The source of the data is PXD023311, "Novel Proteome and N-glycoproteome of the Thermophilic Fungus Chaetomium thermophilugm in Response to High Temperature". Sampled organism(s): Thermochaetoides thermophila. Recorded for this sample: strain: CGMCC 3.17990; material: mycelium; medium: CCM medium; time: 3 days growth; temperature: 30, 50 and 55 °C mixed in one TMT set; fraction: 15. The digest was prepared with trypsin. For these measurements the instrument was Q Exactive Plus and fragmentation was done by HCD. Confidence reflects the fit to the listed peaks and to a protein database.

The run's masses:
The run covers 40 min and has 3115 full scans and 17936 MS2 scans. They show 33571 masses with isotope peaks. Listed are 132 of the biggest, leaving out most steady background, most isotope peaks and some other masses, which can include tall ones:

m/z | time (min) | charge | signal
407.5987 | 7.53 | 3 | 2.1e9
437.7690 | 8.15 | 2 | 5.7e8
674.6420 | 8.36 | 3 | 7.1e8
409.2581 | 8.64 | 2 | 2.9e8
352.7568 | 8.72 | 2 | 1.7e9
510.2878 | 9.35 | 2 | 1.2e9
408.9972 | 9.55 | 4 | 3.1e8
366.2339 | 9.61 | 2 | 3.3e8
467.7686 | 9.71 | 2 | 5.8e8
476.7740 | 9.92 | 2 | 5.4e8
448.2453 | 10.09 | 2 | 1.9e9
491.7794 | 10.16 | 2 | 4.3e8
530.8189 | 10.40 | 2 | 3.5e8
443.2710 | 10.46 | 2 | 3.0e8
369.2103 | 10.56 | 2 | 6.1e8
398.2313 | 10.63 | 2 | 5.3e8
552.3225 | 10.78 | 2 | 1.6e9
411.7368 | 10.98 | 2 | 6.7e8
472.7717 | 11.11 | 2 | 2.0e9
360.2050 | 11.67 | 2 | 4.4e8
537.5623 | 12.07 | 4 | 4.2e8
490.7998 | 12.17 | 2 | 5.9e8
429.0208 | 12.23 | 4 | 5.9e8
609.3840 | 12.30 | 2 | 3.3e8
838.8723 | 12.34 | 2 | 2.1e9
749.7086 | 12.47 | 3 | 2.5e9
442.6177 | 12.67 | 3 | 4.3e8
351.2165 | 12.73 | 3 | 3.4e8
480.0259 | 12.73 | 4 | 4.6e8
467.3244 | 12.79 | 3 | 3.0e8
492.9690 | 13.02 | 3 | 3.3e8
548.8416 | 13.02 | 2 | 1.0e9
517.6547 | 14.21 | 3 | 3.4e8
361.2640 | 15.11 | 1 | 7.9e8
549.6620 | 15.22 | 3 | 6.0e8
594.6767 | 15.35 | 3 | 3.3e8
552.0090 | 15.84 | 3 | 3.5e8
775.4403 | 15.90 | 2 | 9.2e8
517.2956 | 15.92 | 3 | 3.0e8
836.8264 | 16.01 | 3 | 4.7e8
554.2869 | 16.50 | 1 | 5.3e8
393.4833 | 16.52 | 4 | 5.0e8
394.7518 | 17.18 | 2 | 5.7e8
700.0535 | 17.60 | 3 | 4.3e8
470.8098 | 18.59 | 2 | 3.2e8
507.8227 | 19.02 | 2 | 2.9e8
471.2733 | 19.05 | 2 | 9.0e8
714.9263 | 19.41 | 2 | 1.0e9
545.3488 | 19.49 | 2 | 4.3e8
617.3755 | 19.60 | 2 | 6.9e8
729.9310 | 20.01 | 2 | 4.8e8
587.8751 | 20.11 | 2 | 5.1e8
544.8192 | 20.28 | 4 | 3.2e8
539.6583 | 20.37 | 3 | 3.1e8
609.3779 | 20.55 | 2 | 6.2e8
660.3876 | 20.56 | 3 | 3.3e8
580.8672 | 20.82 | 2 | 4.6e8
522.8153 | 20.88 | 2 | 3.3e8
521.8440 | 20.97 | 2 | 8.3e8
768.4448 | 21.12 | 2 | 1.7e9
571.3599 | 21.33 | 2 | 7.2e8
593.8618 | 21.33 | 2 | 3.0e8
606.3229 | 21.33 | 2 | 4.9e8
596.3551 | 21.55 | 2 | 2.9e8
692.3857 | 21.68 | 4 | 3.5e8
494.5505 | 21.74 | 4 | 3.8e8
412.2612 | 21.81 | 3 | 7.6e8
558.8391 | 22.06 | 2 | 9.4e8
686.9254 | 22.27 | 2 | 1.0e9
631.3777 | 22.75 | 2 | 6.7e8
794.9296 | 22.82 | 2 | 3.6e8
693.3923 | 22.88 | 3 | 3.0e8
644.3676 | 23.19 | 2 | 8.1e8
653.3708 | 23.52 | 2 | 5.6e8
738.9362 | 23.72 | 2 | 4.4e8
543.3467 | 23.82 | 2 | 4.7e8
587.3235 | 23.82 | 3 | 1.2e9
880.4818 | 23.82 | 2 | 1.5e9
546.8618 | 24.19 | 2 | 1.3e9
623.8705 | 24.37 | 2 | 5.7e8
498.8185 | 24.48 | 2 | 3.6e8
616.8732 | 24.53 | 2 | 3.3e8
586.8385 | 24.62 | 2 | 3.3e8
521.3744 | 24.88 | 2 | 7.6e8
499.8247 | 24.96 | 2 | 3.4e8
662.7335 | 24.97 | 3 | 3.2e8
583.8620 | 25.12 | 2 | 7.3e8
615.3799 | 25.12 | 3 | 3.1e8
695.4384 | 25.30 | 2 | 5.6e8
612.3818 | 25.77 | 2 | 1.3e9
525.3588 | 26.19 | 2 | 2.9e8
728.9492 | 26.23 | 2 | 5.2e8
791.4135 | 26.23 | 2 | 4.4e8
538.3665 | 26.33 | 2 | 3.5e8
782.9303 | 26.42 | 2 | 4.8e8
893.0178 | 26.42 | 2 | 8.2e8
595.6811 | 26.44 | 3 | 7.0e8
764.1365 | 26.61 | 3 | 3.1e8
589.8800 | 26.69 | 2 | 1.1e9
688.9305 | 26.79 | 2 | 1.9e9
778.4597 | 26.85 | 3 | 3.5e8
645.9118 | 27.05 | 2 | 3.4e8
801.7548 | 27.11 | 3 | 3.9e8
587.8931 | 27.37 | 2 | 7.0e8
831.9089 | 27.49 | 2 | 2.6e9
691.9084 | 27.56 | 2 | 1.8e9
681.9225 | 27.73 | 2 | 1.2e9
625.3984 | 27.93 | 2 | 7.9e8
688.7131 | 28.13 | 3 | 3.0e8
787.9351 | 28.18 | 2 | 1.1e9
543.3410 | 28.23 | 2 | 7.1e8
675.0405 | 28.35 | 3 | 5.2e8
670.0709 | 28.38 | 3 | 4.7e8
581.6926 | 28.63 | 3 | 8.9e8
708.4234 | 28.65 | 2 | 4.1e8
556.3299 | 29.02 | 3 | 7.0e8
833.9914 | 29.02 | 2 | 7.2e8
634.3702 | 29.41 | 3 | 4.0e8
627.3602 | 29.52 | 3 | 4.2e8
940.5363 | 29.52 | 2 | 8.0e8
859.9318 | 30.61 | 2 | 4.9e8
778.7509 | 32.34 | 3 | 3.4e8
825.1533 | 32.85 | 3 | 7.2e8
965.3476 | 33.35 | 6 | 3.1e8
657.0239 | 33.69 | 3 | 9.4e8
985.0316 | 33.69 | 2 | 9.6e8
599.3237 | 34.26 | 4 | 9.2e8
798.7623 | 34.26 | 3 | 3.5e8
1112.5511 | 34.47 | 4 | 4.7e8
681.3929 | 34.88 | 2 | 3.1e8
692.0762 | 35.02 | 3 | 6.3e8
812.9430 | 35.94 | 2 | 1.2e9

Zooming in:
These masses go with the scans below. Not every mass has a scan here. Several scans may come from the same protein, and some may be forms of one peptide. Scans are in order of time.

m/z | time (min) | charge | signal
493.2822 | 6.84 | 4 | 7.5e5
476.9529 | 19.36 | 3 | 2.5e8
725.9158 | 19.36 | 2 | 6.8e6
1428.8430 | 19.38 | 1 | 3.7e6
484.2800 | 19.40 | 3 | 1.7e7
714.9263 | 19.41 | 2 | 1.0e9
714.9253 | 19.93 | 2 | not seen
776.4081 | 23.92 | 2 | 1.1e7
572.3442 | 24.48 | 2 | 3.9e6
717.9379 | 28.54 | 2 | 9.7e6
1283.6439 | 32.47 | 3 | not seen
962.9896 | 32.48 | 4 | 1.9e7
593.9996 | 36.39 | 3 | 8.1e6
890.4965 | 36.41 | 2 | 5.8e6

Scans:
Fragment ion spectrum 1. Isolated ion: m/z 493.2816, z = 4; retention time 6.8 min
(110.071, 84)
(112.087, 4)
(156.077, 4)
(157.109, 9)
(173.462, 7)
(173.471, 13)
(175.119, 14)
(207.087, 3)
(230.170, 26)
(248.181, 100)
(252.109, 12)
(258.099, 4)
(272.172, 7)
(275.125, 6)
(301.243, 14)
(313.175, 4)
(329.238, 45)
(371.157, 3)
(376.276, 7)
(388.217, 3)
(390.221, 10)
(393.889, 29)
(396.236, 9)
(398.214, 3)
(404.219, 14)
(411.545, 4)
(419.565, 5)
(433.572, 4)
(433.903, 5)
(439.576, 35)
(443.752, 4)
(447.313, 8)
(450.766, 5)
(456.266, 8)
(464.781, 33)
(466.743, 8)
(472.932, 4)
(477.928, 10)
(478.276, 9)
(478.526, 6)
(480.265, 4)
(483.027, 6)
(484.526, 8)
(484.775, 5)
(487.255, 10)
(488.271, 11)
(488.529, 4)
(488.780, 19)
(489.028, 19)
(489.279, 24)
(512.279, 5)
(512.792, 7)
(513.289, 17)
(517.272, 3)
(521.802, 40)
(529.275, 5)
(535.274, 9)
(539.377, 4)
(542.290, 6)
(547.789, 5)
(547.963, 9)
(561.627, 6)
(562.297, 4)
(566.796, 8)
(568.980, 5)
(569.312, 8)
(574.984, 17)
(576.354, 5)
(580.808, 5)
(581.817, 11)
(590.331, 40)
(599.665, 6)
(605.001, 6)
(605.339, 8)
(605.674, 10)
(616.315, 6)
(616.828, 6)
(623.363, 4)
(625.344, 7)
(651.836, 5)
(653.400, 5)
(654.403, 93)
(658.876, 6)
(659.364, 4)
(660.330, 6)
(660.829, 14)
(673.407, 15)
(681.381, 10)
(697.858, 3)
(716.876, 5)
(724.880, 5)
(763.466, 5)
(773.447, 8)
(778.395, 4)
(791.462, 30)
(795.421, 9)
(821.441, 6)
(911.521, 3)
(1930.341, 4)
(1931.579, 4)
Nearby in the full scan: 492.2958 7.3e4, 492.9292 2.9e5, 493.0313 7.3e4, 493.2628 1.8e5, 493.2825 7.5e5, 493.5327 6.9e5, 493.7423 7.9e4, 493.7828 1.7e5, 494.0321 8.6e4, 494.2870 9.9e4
Proposed sequence: unidentified

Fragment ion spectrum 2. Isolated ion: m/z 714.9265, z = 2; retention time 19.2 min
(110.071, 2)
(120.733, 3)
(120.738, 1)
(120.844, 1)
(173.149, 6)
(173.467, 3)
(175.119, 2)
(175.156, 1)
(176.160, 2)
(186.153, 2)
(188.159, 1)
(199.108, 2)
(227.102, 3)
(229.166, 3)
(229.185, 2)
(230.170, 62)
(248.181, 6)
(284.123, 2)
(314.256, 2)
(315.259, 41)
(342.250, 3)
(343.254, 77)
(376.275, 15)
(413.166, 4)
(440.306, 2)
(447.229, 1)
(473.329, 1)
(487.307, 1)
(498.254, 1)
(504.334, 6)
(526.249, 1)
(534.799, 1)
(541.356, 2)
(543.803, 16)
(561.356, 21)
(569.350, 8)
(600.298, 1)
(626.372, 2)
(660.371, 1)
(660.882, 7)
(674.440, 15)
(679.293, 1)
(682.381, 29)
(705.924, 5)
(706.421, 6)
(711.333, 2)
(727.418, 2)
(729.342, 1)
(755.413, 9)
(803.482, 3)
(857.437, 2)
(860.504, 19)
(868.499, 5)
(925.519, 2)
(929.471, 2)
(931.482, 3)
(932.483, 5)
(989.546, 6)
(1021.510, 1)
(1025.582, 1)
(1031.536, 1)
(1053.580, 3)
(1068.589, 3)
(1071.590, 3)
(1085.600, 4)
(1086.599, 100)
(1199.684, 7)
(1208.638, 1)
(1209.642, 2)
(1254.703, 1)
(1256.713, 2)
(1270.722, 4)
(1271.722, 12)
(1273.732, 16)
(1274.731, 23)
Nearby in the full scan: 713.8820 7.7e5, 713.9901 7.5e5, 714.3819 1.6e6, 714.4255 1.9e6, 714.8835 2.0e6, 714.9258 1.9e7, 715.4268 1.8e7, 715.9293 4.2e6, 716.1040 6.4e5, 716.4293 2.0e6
Proposed sequence: [+229.1629]-LPEGELGQK[+229.1629]
Probability: 0.99
Protein: Eukaryotic translation initiation factor 5A (CTHT_0029800, G0S8G5, Chaetomium thermophilum)
Explained peaks:
- 199.108: PE-CO internal
- 227.102: PE internal
- 230.170: whole tag
- 284.123: PEG internal
- 315.259: a(1)
- 343.254: b(1)
- 376.275: y(1)
- 413.166: PEGE internal
- 440.306: b(2)
- 487.307: y(2)-NH3
- 504.334: y(2)
- 526.249: PEGEL internal
- 534.799: y(8)-H2O²⁺
- 541.356: a(3)
- 543.803: y(8)²⁺
- 561.356: y(3)
- 569.350: b(3)
- 626.372: b(4)
- 674.440: y(4)
- 705.924: precursor-H2O²⁺
- 706.421: precursor-H2O²⁺+i
- 727.418: a(5)
- 755.413: b(5)
- 803.482: y(5)
- 860.504: y(6)
- 868.499: b(6)
- 925.519: b(7)
- 989.546: y(7)
- 1025.582: a(8)
- 1053.580: b(8)
- 1068.589: y(8)-H2O
- 1086.599: y(8)

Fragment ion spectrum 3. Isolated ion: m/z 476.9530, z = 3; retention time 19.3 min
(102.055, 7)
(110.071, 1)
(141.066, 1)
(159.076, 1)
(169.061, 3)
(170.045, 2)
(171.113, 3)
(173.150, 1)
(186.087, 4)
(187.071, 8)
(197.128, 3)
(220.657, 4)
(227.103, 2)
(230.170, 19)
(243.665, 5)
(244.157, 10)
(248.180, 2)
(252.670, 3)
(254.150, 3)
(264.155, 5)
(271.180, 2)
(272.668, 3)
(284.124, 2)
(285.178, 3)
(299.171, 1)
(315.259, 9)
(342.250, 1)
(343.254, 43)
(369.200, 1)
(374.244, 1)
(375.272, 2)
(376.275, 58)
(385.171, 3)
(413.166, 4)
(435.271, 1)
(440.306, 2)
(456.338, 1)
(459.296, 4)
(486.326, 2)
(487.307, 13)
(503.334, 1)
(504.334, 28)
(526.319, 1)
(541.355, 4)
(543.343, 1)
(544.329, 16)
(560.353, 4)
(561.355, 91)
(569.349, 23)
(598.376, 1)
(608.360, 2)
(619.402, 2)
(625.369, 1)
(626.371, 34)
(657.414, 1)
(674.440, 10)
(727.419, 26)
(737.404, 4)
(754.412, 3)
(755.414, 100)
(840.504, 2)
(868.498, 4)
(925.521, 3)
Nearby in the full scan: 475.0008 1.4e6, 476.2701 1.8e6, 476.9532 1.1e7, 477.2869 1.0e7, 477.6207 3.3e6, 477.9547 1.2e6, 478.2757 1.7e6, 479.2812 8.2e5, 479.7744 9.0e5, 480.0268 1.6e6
The same neutral mass as scan 2, at another charge and at about the same time. Shared peaks include scan 2's b(4), b(5), b(6), b(7), y(1), y(2), y(3) and y(4).
Proposed sequence: [+229.1629]-LPEGELGQK[+229.1629]
Probability: 0.99
Protein: Eukaryotic translation initiation factor 5A (CTHT_0029800, G0S8G5, Chaetomium thermophilum)
Explained peaks:
- 102.055: E immonium
- 159.076: EG-CO internal
- 169.061: EG-H2O internal
- 171.113: LG internal
- 186.087: GQ internal
- 187.071: EG internal
- 227.103: PE internal
- 230.170: whole tag
- 244.157: y(2)-NH3²⁺
- 252.670: y(2)²⁺
- 272.668: y(3)-NH3²⁺
- 284.124: PEG internal
- 299.171: LGQ internal
- 315.259: a(1)
- 343.254: b(1)
- 376.275: y(1)
- 413.166: PEGE internal
- 440.306: b(2)
- 486.326: y(2)-H2O
- 487.307: y(2)-NH3
- 504.334: y(2)
- 541.355: a(3)
- 543.343: y(3)-H2O
- 544.329: y(3)-NH3
- 561.355: y(3)
- 569.349: b(3)
- 598.376: a(4)
- 608.360: b(4)-H2O
- 626.371: b(4)
- 657.414: y(4)-NH3
- 674.440: y(4)
- 727.419: a(5)
- 737.404: b(5)-H2O
- 755.414: b(5)
- 840.504: a(6)
- 868.498: b(6)
- 925.521: b(7)

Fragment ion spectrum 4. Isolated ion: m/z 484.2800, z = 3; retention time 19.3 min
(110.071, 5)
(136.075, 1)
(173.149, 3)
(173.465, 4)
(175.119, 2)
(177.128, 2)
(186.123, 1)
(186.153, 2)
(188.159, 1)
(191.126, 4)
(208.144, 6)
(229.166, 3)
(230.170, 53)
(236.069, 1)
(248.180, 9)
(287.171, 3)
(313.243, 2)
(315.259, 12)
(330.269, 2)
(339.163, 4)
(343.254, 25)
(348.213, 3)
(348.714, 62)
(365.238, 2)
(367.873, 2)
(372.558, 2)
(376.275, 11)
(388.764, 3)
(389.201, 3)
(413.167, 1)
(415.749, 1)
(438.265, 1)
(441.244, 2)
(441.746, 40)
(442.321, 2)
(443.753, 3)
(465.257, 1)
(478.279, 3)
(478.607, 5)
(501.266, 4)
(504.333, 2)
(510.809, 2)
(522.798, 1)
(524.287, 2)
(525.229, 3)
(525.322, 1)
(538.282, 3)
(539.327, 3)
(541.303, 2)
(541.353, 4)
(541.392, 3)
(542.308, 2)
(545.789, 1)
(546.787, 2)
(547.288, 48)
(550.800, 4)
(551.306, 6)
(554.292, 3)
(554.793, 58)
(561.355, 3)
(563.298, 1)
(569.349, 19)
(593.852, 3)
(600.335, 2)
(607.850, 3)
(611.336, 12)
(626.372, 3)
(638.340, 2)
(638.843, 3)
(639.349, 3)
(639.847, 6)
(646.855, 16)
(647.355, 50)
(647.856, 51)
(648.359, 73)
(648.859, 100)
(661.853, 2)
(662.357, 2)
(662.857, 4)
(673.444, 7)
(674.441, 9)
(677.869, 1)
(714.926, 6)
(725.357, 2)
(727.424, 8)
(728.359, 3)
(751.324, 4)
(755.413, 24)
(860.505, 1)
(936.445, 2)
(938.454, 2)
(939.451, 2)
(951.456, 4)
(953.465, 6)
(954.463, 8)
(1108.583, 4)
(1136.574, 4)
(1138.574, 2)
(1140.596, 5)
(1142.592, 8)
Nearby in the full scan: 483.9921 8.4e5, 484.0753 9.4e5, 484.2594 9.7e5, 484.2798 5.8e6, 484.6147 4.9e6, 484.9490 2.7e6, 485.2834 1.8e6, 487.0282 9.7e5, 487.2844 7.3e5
Relative to scan 2, the neutral mass is about 21.98 Da heavier. The peaks in common include scan 2's b(1), b(3), b(4), y(1), y(2), y(3) and y(4). Moved by the same mass, divided by the ion's charge: scan 2's y(8) to 1108.583, y(8)²⁺ to 554.793.
Proposed sequence: [+229.1629]-LPEGELGQK[+229.1629] plus a sodium ion in place of a proton (+21.982 Da), site not determined
Probability: 0.90
Protein: Eukaryotic translation initiation factor 5A (CTHT_0029800, G0S8G5, Chaetomium thermophilum)
Explained peaks:
- 230.170: whole tag
- 315.259: a(1)
- 343.254: b(1)
- 376.275: y(1)
- 441.746: y(6)²⁺
- 478.279: precursor-H2O³⁺
- 478.607: precursor-NH3³⁺
- 504.333: y(2)
- 541.353: a(3)
- 545.789: y(8)-H2O²⁺
- 554.793: y(8)²⁺
- 561.355: y(3)
- 569.349: b(3)
- 626.372: b(4)
- 674.441: y(4)
- 1108.583: y(8)

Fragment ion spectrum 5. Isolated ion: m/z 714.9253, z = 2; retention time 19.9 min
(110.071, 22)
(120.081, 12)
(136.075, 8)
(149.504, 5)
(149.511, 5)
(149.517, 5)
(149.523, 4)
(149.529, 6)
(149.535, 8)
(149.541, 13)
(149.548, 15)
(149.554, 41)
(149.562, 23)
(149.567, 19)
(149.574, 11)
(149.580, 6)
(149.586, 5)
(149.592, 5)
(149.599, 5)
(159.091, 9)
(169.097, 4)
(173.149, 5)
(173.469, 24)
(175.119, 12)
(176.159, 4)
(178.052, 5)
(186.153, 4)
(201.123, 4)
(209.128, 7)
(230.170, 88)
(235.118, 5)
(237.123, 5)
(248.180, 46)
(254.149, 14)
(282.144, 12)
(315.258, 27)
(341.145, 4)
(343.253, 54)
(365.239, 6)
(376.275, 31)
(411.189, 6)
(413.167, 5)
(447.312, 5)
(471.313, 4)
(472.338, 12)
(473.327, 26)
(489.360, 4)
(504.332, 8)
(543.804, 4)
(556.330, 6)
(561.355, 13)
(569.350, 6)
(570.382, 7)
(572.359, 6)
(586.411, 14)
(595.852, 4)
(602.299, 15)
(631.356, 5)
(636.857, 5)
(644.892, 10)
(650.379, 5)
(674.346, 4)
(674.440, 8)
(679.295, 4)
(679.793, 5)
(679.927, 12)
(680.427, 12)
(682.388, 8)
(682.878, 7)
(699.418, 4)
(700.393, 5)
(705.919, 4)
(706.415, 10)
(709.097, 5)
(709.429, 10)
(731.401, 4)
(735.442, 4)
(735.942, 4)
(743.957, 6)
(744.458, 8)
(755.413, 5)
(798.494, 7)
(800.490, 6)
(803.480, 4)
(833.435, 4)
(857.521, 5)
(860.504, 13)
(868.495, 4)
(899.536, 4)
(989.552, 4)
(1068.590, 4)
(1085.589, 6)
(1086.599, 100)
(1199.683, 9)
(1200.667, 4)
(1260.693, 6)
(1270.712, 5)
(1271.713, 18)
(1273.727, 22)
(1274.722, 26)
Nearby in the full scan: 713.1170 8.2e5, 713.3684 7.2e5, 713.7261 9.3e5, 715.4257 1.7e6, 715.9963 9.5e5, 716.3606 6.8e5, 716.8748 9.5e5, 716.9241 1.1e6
Same neutral mass as scan 3, in a different charge state. Shared peaks include scan 3's b(1), b(3), b(5), b(6), y(1), y(2), y(3) and y(4).
Proposed sequence: [+229.1629]-LPEGELGQK[+229.1629]
Probability: 0.99
Protein: Eukaryotic translation initiation factor 5A (CTHT_0029800, G0S8G5, Chaetomium thermophilum)
Explained peaks:
- 230.170: whole tag
- 315.258: a(1)
- 343.253: b(1)
- 376.275: y(1)
- 413.167: PEGE internal
- 504.332: y(2)
- 543.804: y(8)²⁺
- 561.355: y(3)
- 569.350: b(3)
- 674.440: y(4)
- 705.919: precursor-H2O²⁺
- 706.415: precursor-NH3²⁺
- 755.413: b(5)
- 803.480: y(5)
- 860.504: y(6)
- 868.495: b(6)
- 989.552: y(7)
- 1068.590: y(8)-H2O
- 1086.599: y(8)

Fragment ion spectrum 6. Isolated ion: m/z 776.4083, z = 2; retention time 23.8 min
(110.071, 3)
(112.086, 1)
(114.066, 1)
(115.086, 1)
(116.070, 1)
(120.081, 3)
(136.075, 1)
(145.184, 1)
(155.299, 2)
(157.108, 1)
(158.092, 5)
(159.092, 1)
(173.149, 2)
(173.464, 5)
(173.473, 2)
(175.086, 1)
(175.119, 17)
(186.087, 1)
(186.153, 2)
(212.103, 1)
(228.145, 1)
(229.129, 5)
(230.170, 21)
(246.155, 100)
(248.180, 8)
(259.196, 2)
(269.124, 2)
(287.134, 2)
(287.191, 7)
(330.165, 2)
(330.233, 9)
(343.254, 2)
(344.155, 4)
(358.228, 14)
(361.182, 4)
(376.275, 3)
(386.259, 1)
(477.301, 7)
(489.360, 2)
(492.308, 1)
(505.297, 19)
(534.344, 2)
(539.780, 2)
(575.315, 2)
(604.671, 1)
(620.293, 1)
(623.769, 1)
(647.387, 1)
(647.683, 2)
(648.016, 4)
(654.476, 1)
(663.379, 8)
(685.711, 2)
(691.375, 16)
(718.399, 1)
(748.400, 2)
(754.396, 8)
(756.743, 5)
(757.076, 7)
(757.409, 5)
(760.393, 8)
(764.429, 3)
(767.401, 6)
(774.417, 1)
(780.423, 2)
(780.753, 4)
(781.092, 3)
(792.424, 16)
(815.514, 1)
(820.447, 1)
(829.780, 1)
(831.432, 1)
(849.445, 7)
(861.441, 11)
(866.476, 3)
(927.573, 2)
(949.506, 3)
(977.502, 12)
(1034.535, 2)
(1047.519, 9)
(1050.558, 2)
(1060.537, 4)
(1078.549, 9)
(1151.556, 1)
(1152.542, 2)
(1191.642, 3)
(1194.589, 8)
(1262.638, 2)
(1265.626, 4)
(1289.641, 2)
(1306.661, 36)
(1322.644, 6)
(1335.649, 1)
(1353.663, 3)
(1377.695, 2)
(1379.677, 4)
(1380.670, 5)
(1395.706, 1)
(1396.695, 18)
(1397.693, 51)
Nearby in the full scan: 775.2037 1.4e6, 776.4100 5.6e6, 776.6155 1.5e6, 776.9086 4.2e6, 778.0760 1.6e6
Proposed sequence: [+229.1629]-GAFWTGQTIDAR
Probability: 0.99
Protein: Glucose-methanol-choline oxidoreductase N-terminal domain-containing protein (CTHT_0047270, G0S9V1, Chaetomium thermophilum)
Explained peaks:
- 112.086: R-NH3 immonium
- 120.081: F immonium
- 157.108: y(1)-H2O
- 158.092: y(1)-NH3
- 159.092: W immonium
- 175.119: y(1)
- 186.087: GQ internal
- 228.145: y(2)-H2O
- 229.129: y(2)-NH3
- 230.170: whole tag
- 246.155: y(2)
- 259.196: a(1)
- 269.124: TGQ-H2O internal
- 287.134: TGQ internal
- 287.191: b(1)
- 330.165: TID internal
- 330.233: a(2)
- 344.155: y(3)-NH3
- 358.228: b(2)
- 361.182: y(3)
- 477.301: a(3)
- 505.297: b(3)
- 575.315: y(5)
- 663.379: a(4)
- 691.375: b(4)
- 760.393: y(7)
- 764.429: a(5)
- 767.401: precursor-H2O²⁺
- 774.417: b(5)-H2O
- 792.424: b(5)
- 831.432: b(6)-H2O
- 849.445: b(6)
- 861.441: y(8)
- 949.506: a(7)
- 977.502: b(7)
- 1047.519: y(9)
- 1050.558: a(8)
- 1060.537: b(8)-H2O
- 1078.549: b(8)
- 1191.642: b(9)
- 1194.589: y(10)
- 1265.626: y(11)
- 1289.641: b(10)-NH3
- 1306.661: b(10)
- 1377.695: b(11)

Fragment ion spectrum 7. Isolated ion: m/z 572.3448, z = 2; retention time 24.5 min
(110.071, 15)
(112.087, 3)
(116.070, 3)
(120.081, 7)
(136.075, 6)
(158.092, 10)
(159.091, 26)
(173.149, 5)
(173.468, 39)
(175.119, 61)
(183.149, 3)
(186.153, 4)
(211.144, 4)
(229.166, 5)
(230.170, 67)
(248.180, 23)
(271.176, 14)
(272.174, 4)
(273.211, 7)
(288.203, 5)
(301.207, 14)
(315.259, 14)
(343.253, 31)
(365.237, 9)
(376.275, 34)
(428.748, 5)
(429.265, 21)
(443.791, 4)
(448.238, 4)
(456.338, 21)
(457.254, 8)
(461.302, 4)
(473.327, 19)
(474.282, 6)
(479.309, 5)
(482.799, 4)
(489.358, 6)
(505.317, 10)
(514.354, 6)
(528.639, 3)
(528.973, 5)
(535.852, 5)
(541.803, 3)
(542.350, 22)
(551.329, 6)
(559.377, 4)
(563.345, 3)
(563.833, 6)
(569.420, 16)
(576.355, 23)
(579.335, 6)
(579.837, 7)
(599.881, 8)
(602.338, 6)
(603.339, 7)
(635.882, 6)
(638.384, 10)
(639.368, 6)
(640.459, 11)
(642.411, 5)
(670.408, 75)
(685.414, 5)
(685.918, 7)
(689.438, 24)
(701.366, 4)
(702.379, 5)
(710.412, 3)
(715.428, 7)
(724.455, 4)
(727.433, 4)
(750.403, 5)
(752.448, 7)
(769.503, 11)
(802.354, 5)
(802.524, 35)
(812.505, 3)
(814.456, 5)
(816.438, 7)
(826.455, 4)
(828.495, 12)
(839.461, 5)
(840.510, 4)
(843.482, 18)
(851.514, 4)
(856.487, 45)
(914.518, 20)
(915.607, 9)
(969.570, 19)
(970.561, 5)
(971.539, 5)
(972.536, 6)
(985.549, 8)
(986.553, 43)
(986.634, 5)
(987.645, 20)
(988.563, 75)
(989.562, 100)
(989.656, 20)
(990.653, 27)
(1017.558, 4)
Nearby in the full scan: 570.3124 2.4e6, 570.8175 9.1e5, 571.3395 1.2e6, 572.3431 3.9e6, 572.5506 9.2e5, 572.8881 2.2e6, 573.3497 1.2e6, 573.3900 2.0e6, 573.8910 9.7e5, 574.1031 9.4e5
Proposed sequence: [+229.1629]-AQLQWLR
Probability: 0.99
Protein: Phosphatase-like protein (CTHT_0013410, G0S1F5, Chaetomium thermophilum)
Explained peaks:
- 112.087: R-NH3 immonium
- 158.092: y(1)-NH3
- 159.091: W immonium
- 175.119: y(1)
- 230.170: whole tag
- 271.176: y(2)-NH3
- 273.211: a(1)
- 288.203: y(2)
- 301.207: b(1)
- 429.265: b(2)
- 457.254: y(3)-NH3
- 474.282: y(3)
- 514.354: a(3)
- 542.350: b(3)
- 563.345: precursor-H2O²⁺
- 563.833: precursor-NH3²⁺
- 602.338: y(4)
- 642.411: a(4)
- 670.408: b(4)
- 715.428: y(5)
- 826.455: y(6)-NH3
- 828.495: a(5)
- 839.461: b(5)-NH3
- 843.482: y(6)
- 856.487: b(5)
- 969.570: b(6)

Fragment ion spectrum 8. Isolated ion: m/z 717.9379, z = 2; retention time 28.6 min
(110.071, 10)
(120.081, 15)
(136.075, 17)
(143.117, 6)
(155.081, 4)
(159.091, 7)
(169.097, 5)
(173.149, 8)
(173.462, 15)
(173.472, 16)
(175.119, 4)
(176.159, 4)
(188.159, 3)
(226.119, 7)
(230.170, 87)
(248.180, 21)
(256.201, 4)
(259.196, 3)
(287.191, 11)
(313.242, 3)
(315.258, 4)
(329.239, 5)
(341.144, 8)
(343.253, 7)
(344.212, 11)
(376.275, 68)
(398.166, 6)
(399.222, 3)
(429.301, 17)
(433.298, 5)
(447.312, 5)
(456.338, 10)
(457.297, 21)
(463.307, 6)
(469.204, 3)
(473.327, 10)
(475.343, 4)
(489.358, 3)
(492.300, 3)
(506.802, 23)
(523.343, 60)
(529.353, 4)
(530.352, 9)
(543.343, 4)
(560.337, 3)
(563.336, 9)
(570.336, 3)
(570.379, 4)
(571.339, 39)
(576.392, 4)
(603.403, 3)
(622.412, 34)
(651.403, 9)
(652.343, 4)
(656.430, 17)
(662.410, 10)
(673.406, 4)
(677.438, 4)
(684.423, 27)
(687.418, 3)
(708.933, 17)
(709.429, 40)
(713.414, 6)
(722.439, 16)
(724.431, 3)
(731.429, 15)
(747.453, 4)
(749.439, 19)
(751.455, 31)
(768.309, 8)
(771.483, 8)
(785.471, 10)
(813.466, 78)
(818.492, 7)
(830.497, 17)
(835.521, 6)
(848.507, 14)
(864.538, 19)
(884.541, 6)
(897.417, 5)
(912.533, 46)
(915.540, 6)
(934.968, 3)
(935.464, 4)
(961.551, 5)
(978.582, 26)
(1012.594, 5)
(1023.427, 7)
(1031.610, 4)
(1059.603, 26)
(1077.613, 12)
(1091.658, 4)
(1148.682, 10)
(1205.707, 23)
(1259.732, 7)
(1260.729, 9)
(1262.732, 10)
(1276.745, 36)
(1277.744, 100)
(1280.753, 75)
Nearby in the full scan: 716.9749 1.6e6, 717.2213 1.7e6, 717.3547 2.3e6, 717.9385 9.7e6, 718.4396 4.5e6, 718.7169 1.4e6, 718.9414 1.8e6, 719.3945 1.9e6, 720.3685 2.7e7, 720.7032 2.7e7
Proposed sequence: [+229.1629]-GGLNLEVFK[+229.1629]
Probability: 0.99
Protein: Mitochondrial cytochrome c oxidase assembly factor (CTHT_0027100, G0S6W4, Chaetomium thermophilum)
Explained peaks:
- 120.081: F immonium
- 230.170: whole tag
- 259.196: a(1)
- 287.191: b(1)
- 344.212: b(2)
- 376.275: y(1)
- 429.301: a(3)
- 457.297: b(3)
- 523.343: y(2)
- 543.343: a(4)
- 571.339: b(4)
- 622.412: y(3)
- 656.430: a(5)
- 684.423: b(5)
- 708.933: precursor-H2O²⁺
- 709.429: precursor-NH3²⁺
- 751.455: y(4)
- 785.471: a(6)
- 813.466: b(6)
- 864.538: y(5)
- 884.541: a(7)
- 912.533: b(7)
- 961.551: y(6)-NH3
- 978.582: y(6)
- 1031.610: a(8)
- 1059.603: b(8)
- 1091.658: y(7)
- 1148.682: y(8)

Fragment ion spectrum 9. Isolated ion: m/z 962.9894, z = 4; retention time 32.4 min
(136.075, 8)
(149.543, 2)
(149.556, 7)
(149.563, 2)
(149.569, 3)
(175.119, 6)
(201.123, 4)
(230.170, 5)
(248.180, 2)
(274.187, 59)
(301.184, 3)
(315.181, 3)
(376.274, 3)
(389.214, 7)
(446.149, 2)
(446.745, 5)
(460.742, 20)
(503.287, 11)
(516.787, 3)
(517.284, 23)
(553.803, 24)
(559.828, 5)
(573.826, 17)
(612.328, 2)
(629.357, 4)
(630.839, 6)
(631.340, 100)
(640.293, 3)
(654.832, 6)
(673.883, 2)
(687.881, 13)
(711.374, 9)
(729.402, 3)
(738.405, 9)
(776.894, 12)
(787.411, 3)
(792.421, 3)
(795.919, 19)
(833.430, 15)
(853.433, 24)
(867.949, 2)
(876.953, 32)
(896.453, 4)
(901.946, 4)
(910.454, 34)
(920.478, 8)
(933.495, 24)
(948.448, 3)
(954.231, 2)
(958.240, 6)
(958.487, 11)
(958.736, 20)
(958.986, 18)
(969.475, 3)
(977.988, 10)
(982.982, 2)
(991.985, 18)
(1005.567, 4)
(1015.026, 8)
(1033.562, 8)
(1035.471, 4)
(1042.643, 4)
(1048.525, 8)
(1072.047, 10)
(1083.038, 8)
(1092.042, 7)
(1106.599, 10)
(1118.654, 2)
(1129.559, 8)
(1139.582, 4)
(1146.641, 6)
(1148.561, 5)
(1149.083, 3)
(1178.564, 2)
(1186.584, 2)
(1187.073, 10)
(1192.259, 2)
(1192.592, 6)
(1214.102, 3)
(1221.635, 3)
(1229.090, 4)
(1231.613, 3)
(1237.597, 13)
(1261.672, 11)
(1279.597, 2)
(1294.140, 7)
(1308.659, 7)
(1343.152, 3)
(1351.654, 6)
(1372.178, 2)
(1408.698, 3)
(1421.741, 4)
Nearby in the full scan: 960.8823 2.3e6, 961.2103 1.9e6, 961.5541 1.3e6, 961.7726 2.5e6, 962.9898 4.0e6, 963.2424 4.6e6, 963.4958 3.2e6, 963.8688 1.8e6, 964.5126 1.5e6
Proposed sequence: [+229.1629]-RNEYQLIDITDDNYLSLMLSDGSTK[+229.1629]DDVR at M+1
Probability: 0.99
Protein: Eukaryotic translation initiation factor 5A (CTHT_0029800, G0S8G5, Chaetomium thermophilum)
Explained peaks:
- 136.075: Y immonium
- 175.119: y(1)
- 201.123: LS internal
- 230.170: whole tag
- 274.187: y(2)
- 315.181: b(3)²⁺
- 389.214: y(3)
- 446.149: TDDN internal
- 460.742: b(5)²⁺
- 517.284: b(6)²⁺
- 553.803: y(8)²⁺
- 573.826: b(7)²⁺
- 612.328: b(3)-NH3
- 629.357: b(3)
- 631.340: b(8)²⁺
- 654.832: y(10)²⁺
- 687.881: b(9)²⁺
- 711.374: y(11)²⁺
- 729.402: b(10)-H2O²⁺
- 738.405: b(10)²⁺
- 776.894: y(12)²⁺
- 787.411: b(11)-NH3²⁺
- 792.421: b(4)
- 795.919: b(11)²⁺
- 833.430: y(13)²⁺
- 853.433: b(12)²⁺
- 867.949: y(14)-H2O²⁺
- 876.953: y(14)²⁺
- 901.946: b(13)-NH3²⁺
- 910.454: b(13)²⁺
- 920.478: b(5)
- 933.495: y(15)²⁺
- 958.240: precursor-H2O⁴⁺
- 958.487: precursor-NH3⁴⁺
- 958.736: precursor-NH3⁴⁺+i
- 958.986: precursor-NH3⁴⁺+2i
- 982.982: b(14)-H2O²⁺
- 991.985: b(14)²⁺
- 1005.567: a(6)
- 1015.026: y(16)²⁺
- 1033.562: b(6)
- 1048.525: b(15)²⁺
- 1072.047: y(17)²⁺
- 1083.038: b(16)-H2O²⁺
- 1092.042: b(16)²⁺
- 1106.599: y(8)
- 1118.654: a(7)
- 1129.559: y(18)²⁺
- 1139.582: b(17)-H2O²⁺
- 1146.641: b(7)
- 1178.564: y(19)-NH3²⁺
- 1187.073: y(19)²⁺
- 1192.259: b(27)³⁺
- 1192.592: b(27)³⁺+i
- 1214.102: b(18)²⁺
- 1221.635: y(9)
- 1229.090: y(20)-NH3²⁺
- 1237.597: y(20)²⁺
- 1261.672: b(8)
- 1294.140: y(21)²⁺
- 1308.659: y(10)
- 1343.152: y(22)-NH3²⁺
- 1351.654: y(22)²⁺
- 1421.741: y(11)

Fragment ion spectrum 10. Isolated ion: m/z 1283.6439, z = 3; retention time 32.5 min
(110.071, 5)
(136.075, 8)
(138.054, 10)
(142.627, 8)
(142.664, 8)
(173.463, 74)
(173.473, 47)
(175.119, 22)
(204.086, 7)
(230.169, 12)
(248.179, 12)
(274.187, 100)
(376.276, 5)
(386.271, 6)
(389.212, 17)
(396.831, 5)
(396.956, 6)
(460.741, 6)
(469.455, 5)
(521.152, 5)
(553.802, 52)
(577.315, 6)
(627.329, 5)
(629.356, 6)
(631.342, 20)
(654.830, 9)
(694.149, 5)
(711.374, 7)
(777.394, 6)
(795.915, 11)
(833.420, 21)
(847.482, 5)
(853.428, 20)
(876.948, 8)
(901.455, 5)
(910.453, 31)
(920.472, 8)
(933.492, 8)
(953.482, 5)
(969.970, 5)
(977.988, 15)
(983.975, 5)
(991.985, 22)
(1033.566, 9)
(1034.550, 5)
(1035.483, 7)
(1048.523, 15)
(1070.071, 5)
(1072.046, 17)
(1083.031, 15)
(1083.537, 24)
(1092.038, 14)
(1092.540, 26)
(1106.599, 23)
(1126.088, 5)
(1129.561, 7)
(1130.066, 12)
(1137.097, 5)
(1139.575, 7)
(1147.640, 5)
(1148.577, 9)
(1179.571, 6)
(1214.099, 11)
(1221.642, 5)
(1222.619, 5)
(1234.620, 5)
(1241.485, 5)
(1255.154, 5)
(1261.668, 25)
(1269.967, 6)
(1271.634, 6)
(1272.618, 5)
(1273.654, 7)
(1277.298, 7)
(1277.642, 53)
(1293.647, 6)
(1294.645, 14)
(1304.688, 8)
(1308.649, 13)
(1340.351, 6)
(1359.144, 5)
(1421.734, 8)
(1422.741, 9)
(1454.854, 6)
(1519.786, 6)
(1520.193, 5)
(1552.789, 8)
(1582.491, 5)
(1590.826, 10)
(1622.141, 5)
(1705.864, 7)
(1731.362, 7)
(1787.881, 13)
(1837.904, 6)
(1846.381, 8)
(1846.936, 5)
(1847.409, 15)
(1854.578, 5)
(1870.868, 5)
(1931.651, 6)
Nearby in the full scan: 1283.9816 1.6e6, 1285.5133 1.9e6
Proposed sequence: [+229.1629]-RNEYQLIDITDDNYLSLMLSDGSTK[+229.1629]DDVR at M+1
Probability: 0.90
Protein: Eukaryotic translation initiation factor 5A (CTHT_0029800, G0S8G5, Chaetomium thermophilum)
Explained peaks:
- 136.075: Y immonium
- 175.119: y(1)
- 230.169: whole tag
- 274.187: y(2)
- 386.271: b(1)
- 389.212: y(3)
- 460.741: b(5)²⁺
- 553.802: y(8)²⁺
- 629.356: b(3)
- 631.342: b(8)²⁺
- 654.830: y(10)²⁺
- 711.374: y(11)²⁺
- 795.915: b(11)²⁺
- 853.428: b(12)²⁺
- 876.948: y(14)²⁺
- 901.455: b(13)-H2O²⁺
- 910.453: b(13)²⁺
- 920.472: b(5)
- 933.492: y(15)²⁺
- 991.985: b(14)²⁺
- 1033.566: b(6)
- 1048.523: b(15)²⁺
- 1072.046: y(17)²⁺
- 1083.031: b(16)-H2O²⁺
- 1083.537: b(16)-NH3²⁺
- 1092.038: b(16)²⁺
- 1092.540: b(16)²⁺+i
- 1106.599: y(8)
- 1129.561: y(18)²⁺
- 1130.066: y(18)²⁺+i
- 1139.575: b(17)-H2O²⁺
- 1148.577: b(17)²⁺
- 1214.099: b(18)²⁺
- 1261.668: b(8)
- 1277.298: precursor-H2O³⁺
- 1277.642: precursor-NH3³⁺
- 1308.649: y(10)
- 1421.734: y(11)
- 1422.741: y(11)+i
- 1552.789: y(12)
- 1590.826: b(11)
- 1705.864: b(12)
- 1787.881: b(27)²⁺

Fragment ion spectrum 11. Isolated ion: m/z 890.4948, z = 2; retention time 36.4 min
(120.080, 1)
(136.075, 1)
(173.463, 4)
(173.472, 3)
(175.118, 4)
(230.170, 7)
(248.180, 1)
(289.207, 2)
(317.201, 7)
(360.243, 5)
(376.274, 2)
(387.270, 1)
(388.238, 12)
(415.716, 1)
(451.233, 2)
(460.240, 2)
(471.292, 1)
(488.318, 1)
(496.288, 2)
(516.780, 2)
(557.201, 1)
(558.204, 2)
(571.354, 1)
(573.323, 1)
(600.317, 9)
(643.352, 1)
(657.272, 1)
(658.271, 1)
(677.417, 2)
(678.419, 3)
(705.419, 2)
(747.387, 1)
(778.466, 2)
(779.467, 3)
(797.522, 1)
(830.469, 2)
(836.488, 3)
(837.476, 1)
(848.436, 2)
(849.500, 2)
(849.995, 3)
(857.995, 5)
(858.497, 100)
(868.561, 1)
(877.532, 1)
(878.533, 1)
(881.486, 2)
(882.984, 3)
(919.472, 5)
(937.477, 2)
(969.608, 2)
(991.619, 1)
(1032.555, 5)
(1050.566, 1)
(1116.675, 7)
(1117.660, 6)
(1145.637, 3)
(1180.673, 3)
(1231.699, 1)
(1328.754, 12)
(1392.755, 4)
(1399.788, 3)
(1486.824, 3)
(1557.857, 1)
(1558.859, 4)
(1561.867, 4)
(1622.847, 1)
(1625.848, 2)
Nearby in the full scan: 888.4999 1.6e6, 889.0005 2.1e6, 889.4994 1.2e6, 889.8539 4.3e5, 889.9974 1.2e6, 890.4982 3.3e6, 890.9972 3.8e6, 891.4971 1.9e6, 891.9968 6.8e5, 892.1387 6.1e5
Proposed sequence: [+229.1629]-SAPDFTALIM[+15.9949]TLVR
Probability: 0.99
Protein: Uncharacterized protein (CTHT_0017570, G0S2K7, Chaetomium thermophilum)
Explained peaks:
- 120.080: F immonium
- 175.118: y(1)
- 230.170: whole tag
- 289.207: a(1)
- 317.201: b(1)
- 360.243: a(2)
- 387.270: y(3)
- 388.238: b(2)
- 471.292: y(4)-NH3
- 488.318: y(4)
- 571.354: y(5)-CH4SO
- 600.317: b(4)
- 747.387: b(5)
- 797.522: y(7)-CH4SO
- 848.436: b(6)
- 858.497: precursor-CH4SO²⁺
- 868.561: y(8)-CH4SO
- 881.486: precursor-H2O²⁺
- 919.472: b(7)
- 969.608: y(9)-CH4SO
- 1032.555: b(8)
- 1116.675: y(10)-CH4SO
- 1145.637: b(9)
- 1180.673: y(10)
- 1231.699: y(11)-CH4SO
- 1328.754: y(12)-CH4SO
- 1392.755: y(12)
- 1399.788: y(13)-CH4SO

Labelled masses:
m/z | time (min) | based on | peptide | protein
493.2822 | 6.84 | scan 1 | unlabelled | -
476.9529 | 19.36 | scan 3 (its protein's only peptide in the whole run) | [+229.1629]-LPEGELGQK[+229.1629] | Eukaryotic translation initiation factor 5A (G0S8G5) (rests on one peptide)
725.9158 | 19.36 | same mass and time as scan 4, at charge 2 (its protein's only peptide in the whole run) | [+229.1629]-LPEGELGQK[+229.1629] and a sodium ion in place of a proton (+21.982 Da), position not fixed by the fragments | Eukaryotic translation initiation factor 5A (G0S8G5) (rests on one peptide)
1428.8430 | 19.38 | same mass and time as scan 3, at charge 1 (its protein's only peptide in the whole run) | [+229.1629]-LPEGELGQK[+229.1629] | Eukaryotic translation initiation factor 5A (G0S8G5) (rests on one peptide)
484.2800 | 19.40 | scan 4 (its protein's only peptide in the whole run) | [+229.1629]-LPEGELGQK[+229.1629] with a sodium ion in place of a proton (+21.982 Da); the site is not settled | Eukaryotic translation initiation factor 5A (G0S8G5) (rests on one peptide)
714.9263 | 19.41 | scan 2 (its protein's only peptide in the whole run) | [+229.1629]-LPEGELGQK[+229.1629] | Eukaryotic translation initiation factor 5A (G0S8G5) (rests on one peptide)
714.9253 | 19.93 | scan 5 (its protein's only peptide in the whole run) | [+229.1629]-LPEGELGQK[+229.1629] | Eukaryotic translation initiation factor 5A (G0S8G5) (rests on one peptide)
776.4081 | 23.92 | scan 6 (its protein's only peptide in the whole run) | [+229.1629]-GAFWTGQTIDAR | Glucose-methanol-choline oxidoreductase N-terminal domain-containing protein (G0S9V1) (rests on one peptide)
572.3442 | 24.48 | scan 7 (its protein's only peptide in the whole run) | [+229.1629]-AQLQWLR | Phosphatase-like protein (G0S1F5) (rests on one peptide)
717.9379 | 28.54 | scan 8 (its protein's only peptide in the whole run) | [+229.1629]-GGLNLEVFK[+229.1629] | Mitochondrial cytochrome c oxidase assembly factor (G0S6W4) (rests on one peptide)
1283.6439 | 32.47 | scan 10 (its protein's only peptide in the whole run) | [+229.1629]-RNEYQLIDITDDNYLSLMLSDGSTK[+229.1629]DDVR at M+1 | Eukaryotic translation initiation factor 5A (G0S8G5) (rests on one peptide)
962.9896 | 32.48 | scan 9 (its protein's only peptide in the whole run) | [+229.1629]-RNEYQLIDITDDNYLSLMLSDGSTK[+229.1629]DDVR at M+1 | Eukaryotic translation initiation factor 5A (G0S8G5) (rests on one peptide)
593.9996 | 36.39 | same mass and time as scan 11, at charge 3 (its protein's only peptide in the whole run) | [+229.1629]-SAPDFTALIM[+15.9949]TLVR | Uncharacterized protein (G0S2K7) (rests on one peptide)
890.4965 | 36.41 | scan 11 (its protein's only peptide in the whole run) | [+229.1629]-SAPDFTALIM[+15.9949]TLVR | Uncharacterized protein (G0S2K7) (rests on one peptide)

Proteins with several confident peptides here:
- Scans 2, 3, 4, 5, 9 and 10: 2 peptides of Eukaryotic translation initiation factor 5A (CTHT_0029800, G0S8G5, Chaetomium thermophilum). These scans cover residues 90-127 of its 160 residues.